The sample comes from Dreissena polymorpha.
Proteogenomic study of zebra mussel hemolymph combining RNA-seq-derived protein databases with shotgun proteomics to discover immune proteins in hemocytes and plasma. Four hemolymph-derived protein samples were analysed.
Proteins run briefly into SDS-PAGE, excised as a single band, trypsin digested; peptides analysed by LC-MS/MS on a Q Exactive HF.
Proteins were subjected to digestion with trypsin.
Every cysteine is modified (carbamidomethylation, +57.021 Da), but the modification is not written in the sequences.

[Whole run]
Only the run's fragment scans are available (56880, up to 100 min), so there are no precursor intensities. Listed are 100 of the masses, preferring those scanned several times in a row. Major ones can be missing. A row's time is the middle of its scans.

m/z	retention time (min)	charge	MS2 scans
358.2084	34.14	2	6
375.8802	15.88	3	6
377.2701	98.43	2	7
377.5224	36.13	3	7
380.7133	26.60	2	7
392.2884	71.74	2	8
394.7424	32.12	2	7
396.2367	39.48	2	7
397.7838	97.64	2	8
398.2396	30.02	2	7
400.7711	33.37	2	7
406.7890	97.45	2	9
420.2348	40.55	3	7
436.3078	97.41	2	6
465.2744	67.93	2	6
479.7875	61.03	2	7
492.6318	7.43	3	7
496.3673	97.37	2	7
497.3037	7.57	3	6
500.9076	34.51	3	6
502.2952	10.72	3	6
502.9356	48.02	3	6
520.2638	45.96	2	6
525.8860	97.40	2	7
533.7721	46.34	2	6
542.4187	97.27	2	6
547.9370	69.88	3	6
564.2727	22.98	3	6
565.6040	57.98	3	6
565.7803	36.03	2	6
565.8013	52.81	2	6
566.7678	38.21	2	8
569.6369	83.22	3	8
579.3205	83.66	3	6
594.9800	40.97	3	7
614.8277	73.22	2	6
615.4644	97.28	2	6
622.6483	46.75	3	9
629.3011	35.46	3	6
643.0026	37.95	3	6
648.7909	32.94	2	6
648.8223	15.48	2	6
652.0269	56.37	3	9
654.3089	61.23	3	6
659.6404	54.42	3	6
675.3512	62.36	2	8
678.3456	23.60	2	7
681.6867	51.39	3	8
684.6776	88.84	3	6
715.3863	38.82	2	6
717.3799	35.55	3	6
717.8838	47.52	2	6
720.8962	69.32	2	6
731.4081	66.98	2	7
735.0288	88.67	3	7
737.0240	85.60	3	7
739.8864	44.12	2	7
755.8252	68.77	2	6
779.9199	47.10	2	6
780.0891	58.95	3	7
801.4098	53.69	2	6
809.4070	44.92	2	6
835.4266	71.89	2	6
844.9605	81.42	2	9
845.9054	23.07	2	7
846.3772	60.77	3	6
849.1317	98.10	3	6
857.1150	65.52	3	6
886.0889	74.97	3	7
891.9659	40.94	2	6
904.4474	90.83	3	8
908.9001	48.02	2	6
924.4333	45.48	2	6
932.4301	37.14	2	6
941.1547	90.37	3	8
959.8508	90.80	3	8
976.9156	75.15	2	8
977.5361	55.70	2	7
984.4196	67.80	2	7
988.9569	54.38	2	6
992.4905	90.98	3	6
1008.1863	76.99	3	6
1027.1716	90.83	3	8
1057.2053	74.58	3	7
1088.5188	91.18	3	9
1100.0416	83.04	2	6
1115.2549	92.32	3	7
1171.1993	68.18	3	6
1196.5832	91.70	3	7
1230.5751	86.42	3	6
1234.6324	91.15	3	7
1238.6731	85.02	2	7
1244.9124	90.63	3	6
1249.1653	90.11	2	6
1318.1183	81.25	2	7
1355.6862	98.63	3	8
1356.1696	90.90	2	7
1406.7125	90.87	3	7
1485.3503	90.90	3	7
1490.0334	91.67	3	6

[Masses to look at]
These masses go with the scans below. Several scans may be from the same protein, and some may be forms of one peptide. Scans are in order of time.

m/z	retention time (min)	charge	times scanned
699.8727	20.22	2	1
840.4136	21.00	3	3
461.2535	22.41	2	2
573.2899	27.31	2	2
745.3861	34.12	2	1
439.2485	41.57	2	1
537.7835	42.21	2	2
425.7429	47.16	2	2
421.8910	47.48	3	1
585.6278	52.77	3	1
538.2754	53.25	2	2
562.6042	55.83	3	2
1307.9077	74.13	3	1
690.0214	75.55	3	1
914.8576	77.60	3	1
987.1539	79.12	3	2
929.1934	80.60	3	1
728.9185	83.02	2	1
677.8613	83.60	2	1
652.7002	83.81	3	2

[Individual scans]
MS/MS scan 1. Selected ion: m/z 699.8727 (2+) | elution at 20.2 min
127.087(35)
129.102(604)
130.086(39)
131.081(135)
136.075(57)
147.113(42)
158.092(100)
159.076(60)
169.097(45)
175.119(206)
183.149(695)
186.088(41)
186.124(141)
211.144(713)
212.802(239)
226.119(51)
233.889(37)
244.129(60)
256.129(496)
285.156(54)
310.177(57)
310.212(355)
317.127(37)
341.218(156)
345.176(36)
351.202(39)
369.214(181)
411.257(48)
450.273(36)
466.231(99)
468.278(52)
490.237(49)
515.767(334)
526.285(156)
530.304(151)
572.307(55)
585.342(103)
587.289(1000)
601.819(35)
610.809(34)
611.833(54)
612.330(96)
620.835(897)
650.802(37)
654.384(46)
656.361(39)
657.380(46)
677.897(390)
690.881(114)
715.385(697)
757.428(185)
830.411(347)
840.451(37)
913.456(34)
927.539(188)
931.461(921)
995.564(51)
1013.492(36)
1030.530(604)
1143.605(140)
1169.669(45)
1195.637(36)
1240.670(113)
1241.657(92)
Shortlist:
1. SAPIVTDKPSGGGGR - very high, 99%
Source protein: WH2 domain-containing protein (DPMN_058840, A0A9D4C2V0)
What each peak is:
- a2, 131.081
- y1-NH3, 158.092
- b2, 159.076
- int(AP), 169.097
- y1, 175.119
- int(PI-CO), 183.149
- int(PI), 211.144
- int(DK), 244.129
- b3, 256.129
- int(PIV), 310.212
- a4, 341.218
- int(TDK), 345.176
- b4-H2O, 351.202
- b4, 369.214
- int(PIVT), 411.257
- b5-H2O, 450.273
- y10++, 466.231
- b5, 468.278
- y6, 490.237
- y11++, 515.767
- int(PIVTD), 526.285
- y12++, 572.307
- y7, 587.289
- y13-H2O++, 611.833
- y13-NH3++, 612.330
- y13++, 620.835
- int(PIVTDK), 654.384
- y14++, 656.361
- y8, 715.385
- y9, 830.411
- y10-H2O, 913.456
- y10, 931.461
- y11-NH3, 1013.492
- y11, 1030.530
- y12, 1143.605
- y13, 1240.670

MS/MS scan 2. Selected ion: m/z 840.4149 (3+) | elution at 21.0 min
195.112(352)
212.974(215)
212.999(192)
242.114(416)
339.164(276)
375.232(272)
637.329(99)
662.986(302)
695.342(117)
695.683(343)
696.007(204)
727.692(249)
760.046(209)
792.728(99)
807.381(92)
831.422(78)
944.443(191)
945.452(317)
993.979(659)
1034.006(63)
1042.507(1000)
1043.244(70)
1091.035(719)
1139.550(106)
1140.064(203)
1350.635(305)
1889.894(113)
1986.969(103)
Shortlist:
1. SGPPPPPPAENKPTHAHSETDLSR - high, 90%
Source protein: WH2 domain-containing protein (DPMN_058840, A0A9D4C2V0)
What each peak is:
- int(PP), 195.112
- b3, 242.114
- b4, 339.164
- y3, 375.232
- int(PPAENK), 637.329
- y21+++, 760.046
- y7, 807.381
- y8, 944.443
- y17++, 945.452
- y18++, 993.979
- y19-NH3++, 1034.006
- y19++, 1042.507
- y20++, 1091.035
- y21++, 1139.550
- y12, 1350.635
- y17, 1889.894
- y18, 1986.969

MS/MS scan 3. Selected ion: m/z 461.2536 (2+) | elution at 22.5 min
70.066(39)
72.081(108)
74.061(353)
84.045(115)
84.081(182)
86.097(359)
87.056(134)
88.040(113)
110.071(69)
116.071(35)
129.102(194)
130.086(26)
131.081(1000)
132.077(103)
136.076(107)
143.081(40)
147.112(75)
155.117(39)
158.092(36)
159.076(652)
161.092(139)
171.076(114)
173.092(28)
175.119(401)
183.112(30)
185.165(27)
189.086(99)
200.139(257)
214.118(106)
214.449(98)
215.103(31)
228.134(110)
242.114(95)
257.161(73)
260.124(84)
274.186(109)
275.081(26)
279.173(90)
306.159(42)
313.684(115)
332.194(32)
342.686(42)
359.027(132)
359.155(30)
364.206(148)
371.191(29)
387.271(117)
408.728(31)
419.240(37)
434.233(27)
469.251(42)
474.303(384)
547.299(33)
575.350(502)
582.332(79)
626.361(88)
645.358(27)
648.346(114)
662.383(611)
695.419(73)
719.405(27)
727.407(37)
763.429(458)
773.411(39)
Shortlist:
1. SATSTSIVR - very high, 99%
Source protein: SUEL-type lectin domain-containing protein (DPMN_111319, A0A9D4QNP7)
What each peak is:
- imm. V, 72.081
- imm. T, 74.061
- imm. L/I, 86.097
- a2, 131.081
- y1-NH3, 158.092
- b2, 159.076
- int(TS-CO), 161.092
- int(TS-H2O), 171.076
- int(AT), 173.092
- y1, 175.119
- int(TS), 189.086
- b3-H2O, 242.114
- y2-NH3, 257.161
- b3, 260.124
- y2, 274.186
- y5-H2O++, 279.173
- y3, 387.271
- y8-H2O++, 408.728
- y4, 474.303
- y5, 575.350
- y6-NH3, 645.358
- y6, 662.383
- y7, 763.429

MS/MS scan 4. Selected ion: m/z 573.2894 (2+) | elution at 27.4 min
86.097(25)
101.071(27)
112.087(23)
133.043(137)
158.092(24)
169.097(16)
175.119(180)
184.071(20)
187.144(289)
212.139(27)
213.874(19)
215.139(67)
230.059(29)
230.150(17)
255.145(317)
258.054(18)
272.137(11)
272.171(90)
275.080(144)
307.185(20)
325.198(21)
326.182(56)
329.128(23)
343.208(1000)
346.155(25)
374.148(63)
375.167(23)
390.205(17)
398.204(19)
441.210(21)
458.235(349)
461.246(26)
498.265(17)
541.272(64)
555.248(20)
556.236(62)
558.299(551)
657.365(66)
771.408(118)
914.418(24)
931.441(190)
Shortlist:
1. TLCNVPATNR - very high, 99%
Source protein: SUEL-type lectin domain-containing protein (DPMN_111319, A0A9D4QNP7)
What each peak is:
- imm. L/I, 86.097
- imm. R-NH3, 112.087
- imm. C(cam), 133.043
- y1-NH3, 158.092
- y1, 175.119
- a2, 187.144
- b2, 215.139
- y2-NH3, 272.137
- int(CNV), 374.148
- b3, 375.167
- y3, 390.205
- y4, 461.246
- y5-NH3, 541.272
- y5, 558.299
- y6, 657.365
- y7, 771.408
- y8-NH3, 914.418
- y8, 931.441

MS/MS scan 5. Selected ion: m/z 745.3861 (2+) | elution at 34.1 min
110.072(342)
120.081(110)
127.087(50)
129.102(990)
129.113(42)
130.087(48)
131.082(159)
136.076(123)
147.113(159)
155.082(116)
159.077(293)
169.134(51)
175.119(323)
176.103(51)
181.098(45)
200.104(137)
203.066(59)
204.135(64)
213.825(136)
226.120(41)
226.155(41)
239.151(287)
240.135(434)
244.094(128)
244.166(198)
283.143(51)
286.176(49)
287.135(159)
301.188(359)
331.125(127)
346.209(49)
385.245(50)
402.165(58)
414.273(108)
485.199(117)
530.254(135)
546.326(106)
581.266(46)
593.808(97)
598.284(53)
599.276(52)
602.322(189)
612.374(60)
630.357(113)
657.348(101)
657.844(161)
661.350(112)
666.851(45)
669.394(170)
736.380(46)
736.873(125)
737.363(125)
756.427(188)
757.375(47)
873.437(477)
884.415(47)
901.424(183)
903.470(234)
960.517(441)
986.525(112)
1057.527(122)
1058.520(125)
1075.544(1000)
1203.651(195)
Shortlist:
1. SAQKN[Deamidated]GFSGPTLGPK - very high, 99%
Source protein: Transgelin (DPMN_103316, A0A9D4H5V8)
What each peak is:
- imm. F, 120.081
- int(GP-CO), 127.087
- y1-H2O, 129.102
- y1-NH3, 130.087
- a2, 131.082
- y1, 147.113
- int(GP), 155.082
- b2, 159.077
- int(AQ), 200.104
- y2-H2O, 226.155
- y2, 244.166
- b3, 287.135
- y3, 301.188
- y4, 414.273
- b5, 530.254
- y12-NH3++, 593.808
- y12++, 602.322
- y6, 612.374
- y13-H2O++, 657.348
- y13-NH3++, 657.844
- y7, 669.394
- parent-H2O++, 736.380
- parent-NH3++, 736.873
- y8, 756.427
- y10, 960.517
- y11-H2O, 1057.527
- y11-NH3, 1058.520
- y11, 1075.544

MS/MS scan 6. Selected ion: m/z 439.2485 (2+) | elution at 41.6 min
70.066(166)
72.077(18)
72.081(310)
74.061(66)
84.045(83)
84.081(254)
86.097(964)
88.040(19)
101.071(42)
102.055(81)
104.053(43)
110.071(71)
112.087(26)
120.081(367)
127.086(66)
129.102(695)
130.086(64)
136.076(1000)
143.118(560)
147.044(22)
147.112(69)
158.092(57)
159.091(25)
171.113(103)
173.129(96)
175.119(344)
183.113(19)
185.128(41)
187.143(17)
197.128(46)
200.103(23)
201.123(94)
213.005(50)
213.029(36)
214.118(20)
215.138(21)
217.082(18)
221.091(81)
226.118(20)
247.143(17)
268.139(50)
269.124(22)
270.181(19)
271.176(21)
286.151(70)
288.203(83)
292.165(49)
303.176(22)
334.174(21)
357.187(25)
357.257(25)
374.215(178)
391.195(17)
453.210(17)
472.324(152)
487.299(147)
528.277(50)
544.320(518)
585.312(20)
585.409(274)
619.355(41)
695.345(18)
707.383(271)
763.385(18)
Shortlist:
1. GLYGLAQR - very high, 99%
Source protein: Uncharacterized protein (DPMN_053853, A0A9D4CMX2)
What each peak is:
- imm. Q-NH3, 84.045
- imm. L/I, 86.097
- imm. Q, 101.071
- imm. R-NH3, 112.087
- imm. Y, 136.076
- a2, 143.118
- y1-NH3, 158.092
- b2, 171.113
- y1, 175.119
- int(LA), 185.128
- int(AQ), 200.103
- int(YG), 221.091
- y2-NH3, 286.151
- y2, 303.176
- b3, 334.174
- y3-NH3, 357.187
- y3, 374.215
- b4, 391.195
- y4, 487.299
- y5, 544.320
- y6, 707.383

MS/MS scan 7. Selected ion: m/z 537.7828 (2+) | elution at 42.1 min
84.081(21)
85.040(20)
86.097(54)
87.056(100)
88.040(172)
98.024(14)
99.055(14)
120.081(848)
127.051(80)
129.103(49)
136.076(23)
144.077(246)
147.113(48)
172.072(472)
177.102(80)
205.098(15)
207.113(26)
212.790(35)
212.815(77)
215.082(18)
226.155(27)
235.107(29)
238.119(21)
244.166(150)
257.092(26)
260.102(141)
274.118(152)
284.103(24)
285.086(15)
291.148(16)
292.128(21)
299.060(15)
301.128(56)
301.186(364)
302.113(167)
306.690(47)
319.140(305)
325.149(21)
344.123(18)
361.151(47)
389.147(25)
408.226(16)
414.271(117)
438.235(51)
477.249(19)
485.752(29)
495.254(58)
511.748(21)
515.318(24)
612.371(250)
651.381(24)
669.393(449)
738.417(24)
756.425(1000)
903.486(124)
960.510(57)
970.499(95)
Against scan 5, the neutral mass is about 415.21 Da lighter. The peaks in common include that scan's y1, y2, y3, y4, y6, y7, y8 and y10.
Shortlist:
1. NGFSGPTLGPK - very high, 99%
Source protein: Transgelin (DPMN_103316, A0A9D4H5V8)
What each peak is:
- imm. K-NH3, 84.081
- imm. L/I, 86.097
- a1, 87.056
- imm. F, 120.081
- y1-H2O, 129.103
- a2, 144.077
- y1, 147.113
- b2, 172.072
- int(GF-CO), 177.102
- int(GF), 205.098
- int(FS-CO), 207.113
- y2-H2O, 226.155
- int(FS), 235.107
- y2, 244.166
- int(GFS-H2O), 274.118
- a3, 291.148
- int(GFS), 292.128
- b3-H2O, 301.128
- y3, 301.186
- b3-NH3, 302.113
- y6++, 306.690
- b3, 319.140
- b4-NH3, 389.147
- y4, 414.271
- y5, 515.318
- y6, 612.371
- y7-H2O, 651.381
- y7, 669.393
- y8-H2O, 738.417
- y8, 756.425
- y9, 903.486
- y10, 960.510

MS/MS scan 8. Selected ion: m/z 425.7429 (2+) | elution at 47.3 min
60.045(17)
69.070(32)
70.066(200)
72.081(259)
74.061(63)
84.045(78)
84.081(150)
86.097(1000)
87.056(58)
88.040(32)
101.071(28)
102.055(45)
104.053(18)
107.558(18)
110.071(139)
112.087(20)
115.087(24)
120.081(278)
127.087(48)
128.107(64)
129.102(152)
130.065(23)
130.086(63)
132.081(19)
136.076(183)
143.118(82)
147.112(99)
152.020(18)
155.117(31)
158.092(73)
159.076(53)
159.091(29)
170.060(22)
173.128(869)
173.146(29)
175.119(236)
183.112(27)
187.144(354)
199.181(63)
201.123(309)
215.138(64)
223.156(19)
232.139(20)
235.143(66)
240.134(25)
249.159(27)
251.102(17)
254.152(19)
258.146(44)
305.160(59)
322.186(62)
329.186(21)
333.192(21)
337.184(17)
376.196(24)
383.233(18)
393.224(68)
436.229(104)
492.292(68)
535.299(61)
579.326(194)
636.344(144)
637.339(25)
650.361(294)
Shortlist:
1. SLASVAFR - very high, 99%
Source protein: GPI inositol-deacylase (DPMN_034454, A0A9D4RK40)
What each peak is:
- a1, 60.045
- imm. V, 72.081
- imm. L/I, 86.097
- imm. R-NH3, 112.087
- imm. F, 120.081
- y1-NH3, 158.092
- int(AS), 159.076
- a2, 173.128
- y1, 175.119
- b2-H2O, 183.112
- b2, 201.123
- int(ASV-H2O), 240.134
- b3-H2O, 254.152
- int(ASV), 258.146
- y2-NH3, 305.160
- y2, 322.186
- y3-NH3, 376.196
- y3, 393.224
- y4, 492.292
- y5, 579.326
- y6, 650.361

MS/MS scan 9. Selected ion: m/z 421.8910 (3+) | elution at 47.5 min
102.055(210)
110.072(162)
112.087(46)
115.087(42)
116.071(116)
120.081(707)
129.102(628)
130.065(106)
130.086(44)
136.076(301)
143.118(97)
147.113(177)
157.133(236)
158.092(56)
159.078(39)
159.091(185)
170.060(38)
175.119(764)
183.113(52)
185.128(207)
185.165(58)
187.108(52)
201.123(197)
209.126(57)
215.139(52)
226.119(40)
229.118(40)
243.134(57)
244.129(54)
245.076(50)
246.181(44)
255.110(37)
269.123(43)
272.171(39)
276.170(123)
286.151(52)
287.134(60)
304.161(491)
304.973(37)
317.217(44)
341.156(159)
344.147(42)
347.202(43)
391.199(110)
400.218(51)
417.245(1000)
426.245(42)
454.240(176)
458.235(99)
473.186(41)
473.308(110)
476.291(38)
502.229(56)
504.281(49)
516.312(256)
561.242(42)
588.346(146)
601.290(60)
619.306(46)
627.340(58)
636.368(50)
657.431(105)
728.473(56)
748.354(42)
Shortlist:
1. FKDIDEVIER - very high, 98%
Source protein: Aldehyde dehydrogenase domain-containing protein (DPMN_112448, A0A9D4QQN1)
What each peak is:
- imm. E, 102.055
- imm. R-NH3, 112.087
- imm. F, 120.081
- y1-NH3, 158.092
- y1, 175.119
- int(DI-CO), 201.123
- y3++, 209.126
- int(IE-CO), 215.139
- int(DI), 229.118
- int(IE), 243.134
- b4-NH3++, 244.129
- int(DE), 245.076
- b2, 276.170
- y2-H2O, 286.151
- y2-NH3, 287.134
- y2, 304.161
- int(DID), 344.147
- b3, 391.199
- y3-NH3, 400.218
- y3, 417.245
- int(DIDE), 473.186
- b4, 504.281
- y4, 516.312
- b5, 619.306
- y5-H2O, 627.340
- b6, 748.354

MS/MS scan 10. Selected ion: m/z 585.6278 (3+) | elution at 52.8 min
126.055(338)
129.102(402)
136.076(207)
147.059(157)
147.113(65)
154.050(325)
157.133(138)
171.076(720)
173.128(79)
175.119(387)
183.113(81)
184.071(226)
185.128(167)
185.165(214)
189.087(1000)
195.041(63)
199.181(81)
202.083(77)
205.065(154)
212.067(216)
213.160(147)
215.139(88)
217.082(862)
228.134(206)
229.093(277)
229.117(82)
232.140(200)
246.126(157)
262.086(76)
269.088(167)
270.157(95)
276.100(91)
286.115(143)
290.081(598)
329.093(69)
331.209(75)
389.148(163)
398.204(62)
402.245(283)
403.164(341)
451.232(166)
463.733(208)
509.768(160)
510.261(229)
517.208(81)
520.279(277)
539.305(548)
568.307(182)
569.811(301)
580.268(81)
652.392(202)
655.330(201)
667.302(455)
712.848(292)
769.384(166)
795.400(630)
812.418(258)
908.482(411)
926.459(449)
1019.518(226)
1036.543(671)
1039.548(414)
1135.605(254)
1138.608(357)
Shortlist:
1. NNGM[Oxidation]AIVLNCIHAVGR - high, 90%
Source protein: Transgelin (DPMN_103316, A0A9D4H5V8)
What each peak is:
- y1, 175.119
- b2-NH3, 212.067
- int(AVG), 228.134
- b2, 229.093
- y2, 232.140
- b3-NH3, 269.088
- y5++, 270.157
- int(GM[Oxidation]A), 276.100
- b3, 286.115
- y3, 331.209
- y7-NH3++, 398.204
- y4, 402.245
- y8++, 463.733
- y9++, 520.279
- y5, 539.305
- y10++, 569.811
- y6, 652.392
- b13++, 712.848
- y7-NH3, 795.400
- y7, 812.418
- y8, 926.459
- y9, 1039.548
- y10, 1138.608

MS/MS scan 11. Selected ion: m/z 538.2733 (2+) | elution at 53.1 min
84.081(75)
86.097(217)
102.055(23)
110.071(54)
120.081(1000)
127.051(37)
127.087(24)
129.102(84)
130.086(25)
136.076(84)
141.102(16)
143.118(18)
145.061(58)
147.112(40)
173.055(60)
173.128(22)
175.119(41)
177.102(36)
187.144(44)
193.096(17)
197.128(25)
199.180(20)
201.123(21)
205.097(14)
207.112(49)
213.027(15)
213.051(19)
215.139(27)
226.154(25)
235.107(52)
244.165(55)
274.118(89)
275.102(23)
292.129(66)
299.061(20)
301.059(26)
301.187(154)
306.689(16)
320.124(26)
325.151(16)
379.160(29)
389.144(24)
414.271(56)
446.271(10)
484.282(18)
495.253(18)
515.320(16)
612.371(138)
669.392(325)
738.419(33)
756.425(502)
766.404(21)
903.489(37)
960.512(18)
Compared with scan 7, this peptide measures about 0.98 Da heavier. Shared peaks include that scan's y4, y5, y6, y6++, y7, y8, y9 and y10. Moved by the same mass: scan 7's b2 to 173.055, b3 to 320.124.
Shortlist:
1. N[Deamidated]GFSGPTLGPK - very high, 99%
Source protein: Transgelin (DPMN_103316, A0A9D4H5V8)
What each peak is:
- imm. K-NH3, 84.081
- imm. L/I, 86.097
- imm. F, 120.081
- y1-H2O, 129.102
- y1-NH3, 130.086
- a2, 145.061
- y1, 147.112
- b2, 173.055
- int(GF-CO), 177.102
- int(TL-CO), 187.144
- int(TL-H2O), 197.128
- int(GF), 205.097
- int(FS-CO), 207.112
- int(TL), 215.139
- y2-H2O, 226.154
- int(FS), 235.107
- y2, 244.165
- a3, 292.129
- y3, 301.187
- y6++, 306.689
- b3, 320.124
- b4-H2O, 389.144
- y4, 414.271
- y5, 515.320
- y6, 612.371
- y7, 669.392
- y8-H2O, 738.419
- y8, 756.425
- y9, 903.489
- y10, 960.512

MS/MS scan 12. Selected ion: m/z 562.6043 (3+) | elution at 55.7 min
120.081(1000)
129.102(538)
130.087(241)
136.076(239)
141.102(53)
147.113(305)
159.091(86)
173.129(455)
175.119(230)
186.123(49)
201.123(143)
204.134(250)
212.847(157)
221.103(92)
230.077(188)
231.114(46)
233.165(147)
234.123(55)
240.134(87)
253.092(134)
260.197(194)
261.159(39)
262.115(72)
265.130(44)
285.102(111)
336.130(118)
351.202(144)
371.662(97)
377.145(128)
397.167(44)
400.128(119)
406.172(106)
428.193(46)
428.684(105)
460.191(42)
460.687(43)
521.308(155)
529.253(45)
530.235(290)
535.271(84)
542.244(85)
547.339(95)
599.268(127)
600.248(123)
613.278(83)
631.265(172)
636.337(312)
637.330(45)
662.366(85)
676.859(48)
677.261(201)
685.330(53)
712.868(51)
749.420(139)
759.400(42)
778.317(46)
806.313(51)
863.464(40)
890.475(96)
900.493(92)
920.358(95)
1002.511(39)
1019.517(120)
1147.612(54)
Shortlist:
1. QFRDM[Oxidation]ENIDNFLK - very high, 99%
Source protein: Transgelin (DPMN_103316, A0A9D4H5V8)
What each peak is:
- imm. F, 120.081
- y1-H2O, 129.102
- y1-NH3, 130.087
- y1, 147.113
- y3++, 204.134
- int(DN), 230.077
- y2, 260.197
- y4++, 261.159
- b4-H2O++, 265.130
- int(DNF), 377.145
- b7-H2O++, 460.191
- b7-NH3++, 460.687
- y4, 521.308
- b4-H2O, 529.253
- b4-NH3, 530.235
- b10-H2O++, 631.265
- y5, 636.337
- y6, 749.420
- b6-NH3, 806.313
- y7, 863.464
- b7-NH3, 920.358

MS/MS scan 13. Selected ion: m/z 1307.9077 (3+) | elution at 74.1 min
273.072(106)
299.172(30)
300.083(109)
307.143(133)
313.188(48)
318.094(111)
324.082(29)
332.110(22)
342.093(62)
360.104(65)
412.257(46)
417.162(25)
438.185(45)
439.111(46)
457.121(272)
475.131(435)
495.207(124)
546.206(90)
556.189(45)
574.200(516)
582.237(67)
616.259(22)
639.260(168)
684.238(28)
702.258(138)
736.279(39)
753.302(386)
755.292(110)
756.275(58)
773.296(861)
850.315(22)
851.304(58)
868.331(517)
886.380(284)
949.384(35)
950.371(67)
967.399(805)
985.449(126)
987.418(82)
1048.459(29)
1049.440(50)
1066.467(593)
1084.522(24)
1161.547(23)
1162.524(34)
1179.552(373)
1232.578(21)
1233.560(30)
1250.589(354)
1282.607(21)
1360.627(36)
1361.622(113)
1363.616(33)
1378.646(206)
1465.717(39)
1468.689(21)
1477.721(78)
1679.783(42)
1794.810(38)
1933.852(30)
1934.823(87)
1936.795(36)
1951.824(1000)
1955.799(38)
Shortlist: unidentified

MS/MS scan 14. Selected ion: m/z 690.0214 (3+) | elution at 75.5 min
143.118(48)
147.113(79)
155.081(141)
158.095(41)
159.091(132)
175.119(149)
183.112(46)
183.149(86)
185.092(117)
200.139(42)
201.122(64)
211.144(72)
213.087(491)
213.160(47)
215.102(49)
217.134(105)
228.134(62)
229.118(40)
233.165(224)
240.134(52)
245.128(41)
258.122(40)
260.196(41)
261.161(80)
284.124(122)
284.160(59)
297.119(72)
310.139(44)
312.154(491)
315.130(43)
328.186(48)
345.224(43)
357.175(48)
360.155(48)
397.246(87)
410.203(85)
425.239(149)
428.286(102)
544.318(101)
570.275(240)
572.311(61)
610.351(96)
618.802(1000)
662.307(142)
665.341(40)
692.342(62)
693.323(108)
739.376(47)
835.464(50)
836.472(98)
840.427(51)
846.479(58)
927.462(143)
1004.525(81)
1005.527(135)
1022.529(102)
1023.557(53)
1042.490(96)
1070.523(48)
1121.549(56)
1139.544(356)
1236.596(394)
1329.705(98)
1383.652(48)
Shortlist:
1. LFPDVLFPPDSTEHQGLR - very high, 99%
Source protein: Stress-activated protein kinase JNK (DPMN_032733, A0A9D4RIJ2)
What each peak is:
- y1-NH3, 158.095
- y1, 175.119
- int(PD-CO), 185.092
- int(PD), 213.087
- int(VL), 213.160
- int(DV), 215.102
- int(FP-CO), 217.134
- a2, 233.165
- int(FP), 245.128
- b2, 261.161
- int(PPD), 310.139
- int(PDV), 312.154
- int(DVL), 328.186
- y3, 345.224
- int(FPD), 360.155
- int(PDVL), 425.239
- y10++, 570.275
- b5, 572.311
- y11++, 618.802
- y12++, 692.342
- y6, 739.376
- y7, 840.427
- y8, 927.462
- y9, 1042.490
- y10, 1139.544
- y11, 1236.596
- y12, 1383.652

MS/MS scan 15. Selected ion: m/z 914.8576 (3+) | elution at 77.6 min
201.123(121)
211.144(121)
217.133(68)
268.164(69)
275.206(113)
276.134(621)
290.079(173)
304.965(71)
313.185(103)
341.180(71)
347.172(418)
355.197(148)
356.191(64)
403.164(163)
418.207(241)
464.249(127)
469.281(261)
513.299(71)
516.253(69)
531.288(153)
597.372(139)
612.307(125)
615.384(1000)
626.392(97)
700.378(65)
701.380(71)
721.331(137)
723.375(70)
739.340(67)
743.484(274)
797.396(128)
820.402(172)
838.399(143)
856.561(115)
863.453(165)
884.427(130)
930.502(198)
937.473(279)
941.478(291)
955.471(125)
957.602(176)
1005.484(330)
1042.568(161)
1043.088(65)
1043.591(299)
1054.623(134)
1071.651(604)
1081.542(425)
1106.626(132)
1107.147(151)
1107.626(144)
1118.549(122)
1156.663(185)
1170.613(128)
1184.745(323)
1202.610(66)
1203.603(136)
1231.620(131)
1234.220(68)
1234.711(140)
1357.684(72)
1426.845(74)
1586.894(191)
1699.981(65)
Shortlist:
1. FQAALKDGVLLCELINTLKPGSVKK - very high, 99%
Source protein: Transgelin (DPMN_103316, A0A9D4H5V8)
What each peak is:
- y2, 275.206
- b2, 276.134
- int(CE), 290.079
- int(PGSV), 341.180
- b3, 347.172
- int(LCE), 403.164
- b4, 418.207
- b10-H2O++, 513.299
- b5, 531.288
- y6-H2O, 597.372
- y6, 615.384
- b13++, 723.375
- y7, 743.484
- y8, 856.561
- b9, 930.502
- y9, 957.602
- b10, 1043.591
- y10-NH3, 1054.623
- y10, 1071.651
- y20++, 1106.626
- b11, 1156.663
- y11, 1184.745
- y23++, 1234.220
- y23++ 13C, 1234.711
- y13, 1426.845
- y14, 1586.894
- y15, 1699.981

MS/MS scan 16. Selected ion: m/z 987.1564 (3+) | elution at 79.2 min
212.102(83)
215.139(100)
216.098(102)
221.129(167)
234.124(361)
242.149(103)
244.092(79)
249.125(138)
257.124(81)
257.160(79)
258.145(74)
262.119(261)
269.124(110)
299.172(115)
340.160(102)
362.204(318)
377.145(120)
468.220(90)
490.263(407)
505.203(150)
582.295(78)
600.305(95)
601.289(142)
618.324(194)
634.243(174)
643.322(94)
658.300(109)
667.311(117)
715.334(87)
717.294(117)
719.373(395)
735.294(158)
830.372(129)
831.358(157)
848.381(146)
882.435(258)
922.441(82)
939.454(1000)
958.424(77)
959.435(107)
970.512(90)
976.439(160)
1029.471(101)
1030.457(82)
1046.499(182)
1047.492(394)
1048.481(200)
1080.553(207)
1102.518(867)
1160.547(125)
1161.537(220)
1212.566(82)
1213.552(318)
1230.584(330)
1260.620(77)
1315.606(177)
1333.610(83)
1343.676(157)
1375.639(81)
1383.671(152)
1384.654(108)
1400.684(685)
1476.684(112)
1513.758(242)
Shortlist:
1. NFDQETLQAGQTLIGLQYGYTQGASQK - very high, 99%
Source protein: Transgelin (DPMN_103316, A0A9D4H5V8)
What each peak is:
- int(TL), 215.139
- int(SQ), 216.098
- a2, 234.124
- int(LQ), 242.149
- int(DQ), 244.092
- int(QAG), 257.124
- y2-H2O, 257.160
- y2-NH3, 258.145
- b2, 262.119
- int(GLQ), 299.172
- y3, 362.204
- b3, 377.145
- y5, 490.263
- b4, 505.203
- y6-H2O, 600.305
- y6-NH3, 601.289
- y6, 618.324
- b5, 634.243
- b6-H2O, 717.294
- y7, 719.373
- b6, 735.294
- b7-H2O, 830.372
- b7-NH3, 831.358
- b7, 848.381
- y8, 882.435
- y9-NH3, 922.441
- y9, 939.454
- b8-H2O, 958.424
- b8, 976.439
- b9-H2O, 1029.471
- b9-NH3, 1030.457
- b9, 1047.492
- y10, 1102.518
- y11-H2O, 1212.566
- y11-NH3, 1213.552
- y11, 1230.584
- b12-H2O, 1315.606
- b12, 1333.610
- y12, 1343.676
- y13-NH3, 1383.671
- y13, 1400.684
- y14, 1513.758

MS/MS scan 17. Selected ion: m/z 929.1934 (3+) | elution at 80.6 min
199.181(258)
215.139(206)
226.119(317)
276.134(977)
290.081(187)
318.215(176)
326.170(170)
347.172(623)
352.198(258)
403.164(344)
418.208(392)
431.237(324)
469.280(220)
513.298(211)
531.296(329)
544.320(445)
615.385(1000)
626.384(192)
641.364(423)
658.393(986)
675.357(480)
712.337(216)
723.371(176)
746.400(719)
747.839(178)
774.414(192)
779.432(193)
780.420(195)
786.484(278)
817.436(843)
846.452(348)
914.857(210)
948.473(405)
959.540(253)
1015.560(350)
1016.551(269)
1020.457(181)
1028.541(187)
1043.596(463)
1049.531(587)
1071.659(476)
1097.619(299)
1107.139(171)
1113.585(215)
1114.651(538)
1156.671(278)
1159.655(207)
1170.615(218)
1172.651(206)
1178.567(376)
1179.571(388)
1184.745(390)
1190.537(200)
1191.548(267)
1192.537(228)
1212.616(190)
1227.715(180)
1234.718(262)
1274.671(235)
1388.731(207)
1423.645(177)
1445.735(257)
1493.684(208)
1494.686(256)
Against scan 15, the neutral mass is about 43.01 Da heavier. Shared peaks include scan 15's b2, b3, b4, b5, b10, b11 and b13++. Moved by the same mass: that scan's y2 to 318.215, y6 to 658.393, y7 to 786.484, y10 to 1114.651.
Shortlist:
1. FQAALKDGVLLCELINTLKPGSVK[Carbamyl]K - high, 85%
2. anything else - very low, 15%
Source protein: Transgelin (DPMN_103316, A0A9D4H5V8)
What each peak is:
- b2, 276.134
- y2, 318.215
- b3, 347.172
- int(LCE), 403.164
- b4, 418.208
- b10-H2O++, 513.298
- b5, 531.296
- y5-NH3, 544.320
- y6-NH3, 641.364
- y6, 658.393
- b13++, 723.371
- b7, 774.414
- y7, 786.484
- b10, 1043.596
- y10-NH3, 1097.619
- y10, 1114.651
- b11, 1156.671
- b13, 1445.735

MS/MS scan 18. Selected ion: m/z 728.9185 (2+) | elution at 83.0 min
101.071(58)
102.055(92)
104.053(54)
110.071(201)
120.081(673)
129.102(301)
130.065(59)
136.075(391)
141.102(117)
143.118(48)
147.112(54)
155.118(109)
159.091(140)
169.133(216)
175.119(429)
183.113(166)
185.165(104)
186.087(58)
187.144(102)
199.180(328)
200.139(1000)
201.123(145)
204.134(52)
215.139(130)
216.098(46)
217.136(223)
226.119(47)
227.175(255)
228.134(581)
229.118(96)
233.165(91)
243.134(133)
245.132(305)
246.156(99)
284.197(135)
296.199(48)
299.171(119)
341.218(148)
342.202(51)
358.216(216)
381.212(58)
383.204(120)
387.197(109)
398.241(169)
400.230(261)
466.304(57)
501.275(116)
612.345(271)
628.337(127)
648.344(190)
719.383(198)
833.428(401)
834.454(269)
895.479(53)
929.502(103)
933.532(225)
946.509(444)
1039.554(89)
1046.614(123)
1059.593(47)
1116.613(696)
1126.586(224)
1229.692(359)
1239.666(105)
Shortlist:
1. NIIGLLNAFTPQR - very high, 99%
Source protein: Stress-activated protein kinase JNK (DPMN_032733, A0A9D4RIJ2)
What each peak is:
- imm. Q, 101.071
- imm. F, 120.081
- y1, 175.119
- int(NA), 186.087
- int(II-CO), 199.180
- a2, 200.139
- int(PQ), 226.119
- int(II), 227.175
- b2, 228.134
- int(IIG), 284.197
- int(LNA), 299.171
- b3, 341.218
- b4-NH3, 381.212
- y3-NH3, 383.204
- b4, 398.241
- y3, 400.230
- y4, 501.275
- y5, 648.344
- y6, 719.383
- y7, 833.428
- y8, 946.509
- y9, 1059.593
- y10, 1116.613
- y11, 1229.692

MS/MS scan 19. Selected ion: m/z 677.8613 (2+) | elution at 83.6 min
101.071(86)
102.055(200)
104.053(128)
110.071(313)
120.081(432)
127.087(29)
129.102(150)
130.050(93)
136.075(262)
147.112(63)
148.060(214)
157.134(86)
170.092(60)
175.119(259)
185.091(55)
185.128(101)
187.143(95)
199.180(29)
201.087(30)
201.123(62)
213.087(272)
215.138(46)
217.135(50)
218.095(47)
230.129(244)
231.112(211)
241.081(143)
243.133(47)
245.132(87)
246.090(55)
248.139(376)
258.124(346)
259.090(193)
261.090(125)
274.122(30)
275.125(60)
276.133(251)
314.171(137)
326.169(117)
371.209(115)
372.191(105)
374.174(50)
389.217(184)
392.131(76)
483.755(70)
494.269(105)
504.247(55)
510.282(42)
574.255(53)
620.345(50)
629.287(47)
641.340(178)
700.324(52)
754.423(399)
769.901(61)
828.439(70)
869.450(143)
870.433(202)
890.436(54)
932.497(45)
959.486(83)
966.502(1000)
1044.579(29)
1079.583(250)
Shortlist:
1. QFLPDLFFTAR - very high, 99%
Source protein: Paired amphipathic helix protein Sin3a (DPMN_138362, A0A9D4G3P2)
What each peak is:
- a1, 101.071
- imm. F, 120.081
- y1, 175.119
- int(PD-CO), 185.091
- int(PD), 213.087
- a2, 248.139
- b2-H2O, 258.124
- b2, 276.133
- int(LPD), 326.169
- b3-H2O, 371.209
- b3-NH3, 372.191
- b3, 389.217
- y8++, 483.755
- y4, 494.269
- y5, 641.340
- y6, 754.423
- y7, 869.450
- y8, 966.502
- y9, 1079.583

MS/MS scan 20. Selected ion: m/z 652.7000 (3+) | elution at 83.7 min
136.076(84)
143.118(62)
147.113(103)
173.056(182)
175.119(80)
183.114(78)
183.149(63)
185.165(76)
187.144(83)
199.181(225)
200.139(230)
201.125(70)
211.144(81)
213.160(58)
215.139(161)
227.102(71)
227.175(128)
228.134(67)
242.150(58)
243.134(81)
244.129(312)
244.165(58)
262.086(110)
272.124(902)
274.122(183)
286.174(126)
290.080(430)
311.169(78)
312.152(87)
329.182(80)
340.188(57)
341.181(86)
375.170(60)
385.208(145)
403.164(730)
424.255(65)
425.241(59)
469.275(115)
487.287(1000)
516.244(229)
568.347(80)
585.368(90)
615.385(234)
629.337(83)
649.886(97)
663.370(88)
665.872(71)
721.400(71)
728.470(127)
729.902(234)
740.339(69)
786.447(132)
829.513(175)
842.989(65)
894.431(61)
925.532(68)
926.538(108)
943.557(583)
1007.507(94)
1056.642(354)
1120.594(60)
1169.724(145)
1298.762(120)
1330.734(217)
Shortlist:
1. DGVLLCELINTLKPGSVK - very high, 99%
Source protein: Transgelin (DPMN_103316, A0A9D4H5V8)
What each peak is:
- y1, 147.113
- b2, 173.056
- int(VL-CO), 185.165
- int(TL-CO), 187.144
- int(LL-CO), 199.181
- int(IN-CO), 200.139
- int(VL), 213.160
- int(TL), 215.139
- int(LL), 227.175
- int(IN), 228.134
- int(EL), 243.134
- a3, 244.129
- int(CE-CO), 262.086
- b3, 272.124
- int(LC), 274.122
- int(CE), 290.080
- int(INT-H2O), 311.169
- int(INT), 329.182
- int(PGSV), 341.181
- b4, 385.208
- int(LCE), 403.164
- y5-H2O, 469.275
- y5, 487.287
- y11++, 585.368
- y6, 615.385
- y12++, 649.886
- y7, 728.470
- y13++, 729.902
- y14++, 786.447
- y8, 829.513
- y15++, 842.989
- y9-NH3, 926.538
- y9, 943.557
- y10, 1056.642
- y11, 1169.724
- y12, 1298.762

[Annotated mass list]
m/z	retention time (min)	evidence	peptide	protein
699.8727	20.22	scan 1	SAPIVTDKPSGGGGR	WH2 domain-containing protein (A0A9D4C2V0)
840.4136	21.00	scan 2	SGPPPPPPAENKPTHAHSETDLSR	WH2 domain-containing protein (A0A9D4C2V0)
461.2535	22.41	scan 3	SATSTSIVR	SUEL-type lectin domain-containing protein (A0A9D4QNP7)
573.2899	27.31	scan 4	TLCNVPATNR	SUEL-type lectin domain-containing protein (A0A9D4QNP7)
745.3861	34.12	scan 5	SAQKN[Deamidated]GFSGPTLGPK	Transgelin (A0A9D4H5V8)
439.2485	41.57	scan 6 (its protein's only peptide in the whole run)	GLYGLAQR	Uncharacterized protein (A0A9D4CMX2) (rests on one peptide)
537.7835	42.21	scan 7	NGFSGPTLGPK	Transgelin (A0A9D4H5V8)
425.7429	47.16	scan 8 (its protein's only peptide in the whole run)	SLASVAFR	GPI inositol-deacylase (A0A9D4RK40) (rests on one peptide)
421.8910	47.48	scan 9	FKDIDEVIER	Aldehyde dehydrogenase domain-containing protein (A0A9D4QQN1)
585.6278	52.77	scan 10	NNGM[Oxidation]AIVLNCIHAVGR	Transgelin (A0A9D4H5V8)
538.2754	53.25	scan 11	N[Deamidated]GFSGPTLGPK	Transgelin (A0A9D4H5V8)
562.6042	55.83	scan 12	QFRDM[Oxidation]ENIDNFLK	Transgelin (A0A9D4H5V8)
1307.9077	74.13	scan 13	unknown	-
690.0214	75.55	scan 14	LFPDVLFPPDSTEHQGLR	Stress-activated protein kinase JNK (A0A9D4RIJ2)
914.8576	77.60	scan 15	FQAALKDGVLLCELINTLKPGSVKK	Transgelin (A0A9D4H5V8)
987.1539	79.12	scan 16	NFDQETLQAGQTLIGLQYGYTQGASQK	Transgelin (A0A9D4H5V8)
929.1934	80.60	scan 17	FQAALKDGVLLCELINTLKPGSVK[Carbamyl]K	Transgelin (A0A9D4H5V8)
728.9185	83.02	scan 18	NIIGLLNAFTPQR	Stress-activated protein kinase JNK (A0A9D4RIJ2)
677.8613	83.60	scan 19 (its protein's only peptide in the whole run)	QFLPDLFFTAR	Paired amphipathic helix protein Sin3a (A0A9D4G3P2) (rests on one peptide)
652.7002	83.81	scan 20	DGVLLCELINTLKPGSVK	Transgelin (A0A9D4H5V8)

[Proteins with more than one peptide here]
- Scans 1 and 2: 2 peptides of WH2 domain-containing protein (DPMN_058840, A0A9D4C2V0). These scans cover residues 59-73 and 222-245 of its 383 residues.
- Scans 3 and 4: 2 peptides of SUEL-type lectin domain-containing protein (DPMN_111319, A0A9D4QNP7). These scans cover residues 71-79 and 86-95 of its 115 residues.
- Scans 5, 7, 10, 11, 12, 15, 16, 17 and 20: 7 peptides of Transgelin (DPMN_103316, A0A9D4H5V8). These scans cover residues 57-81, 92-104, 126-156 and 164-190 of its 202 residues.
- Scans 14 and 18: 2 peptides of Stress-activated protein kinase JNK (DPMN_032733, A0A9D4RIJ2). These scans cover residues 86-98 and 276-293 of its 403 residues.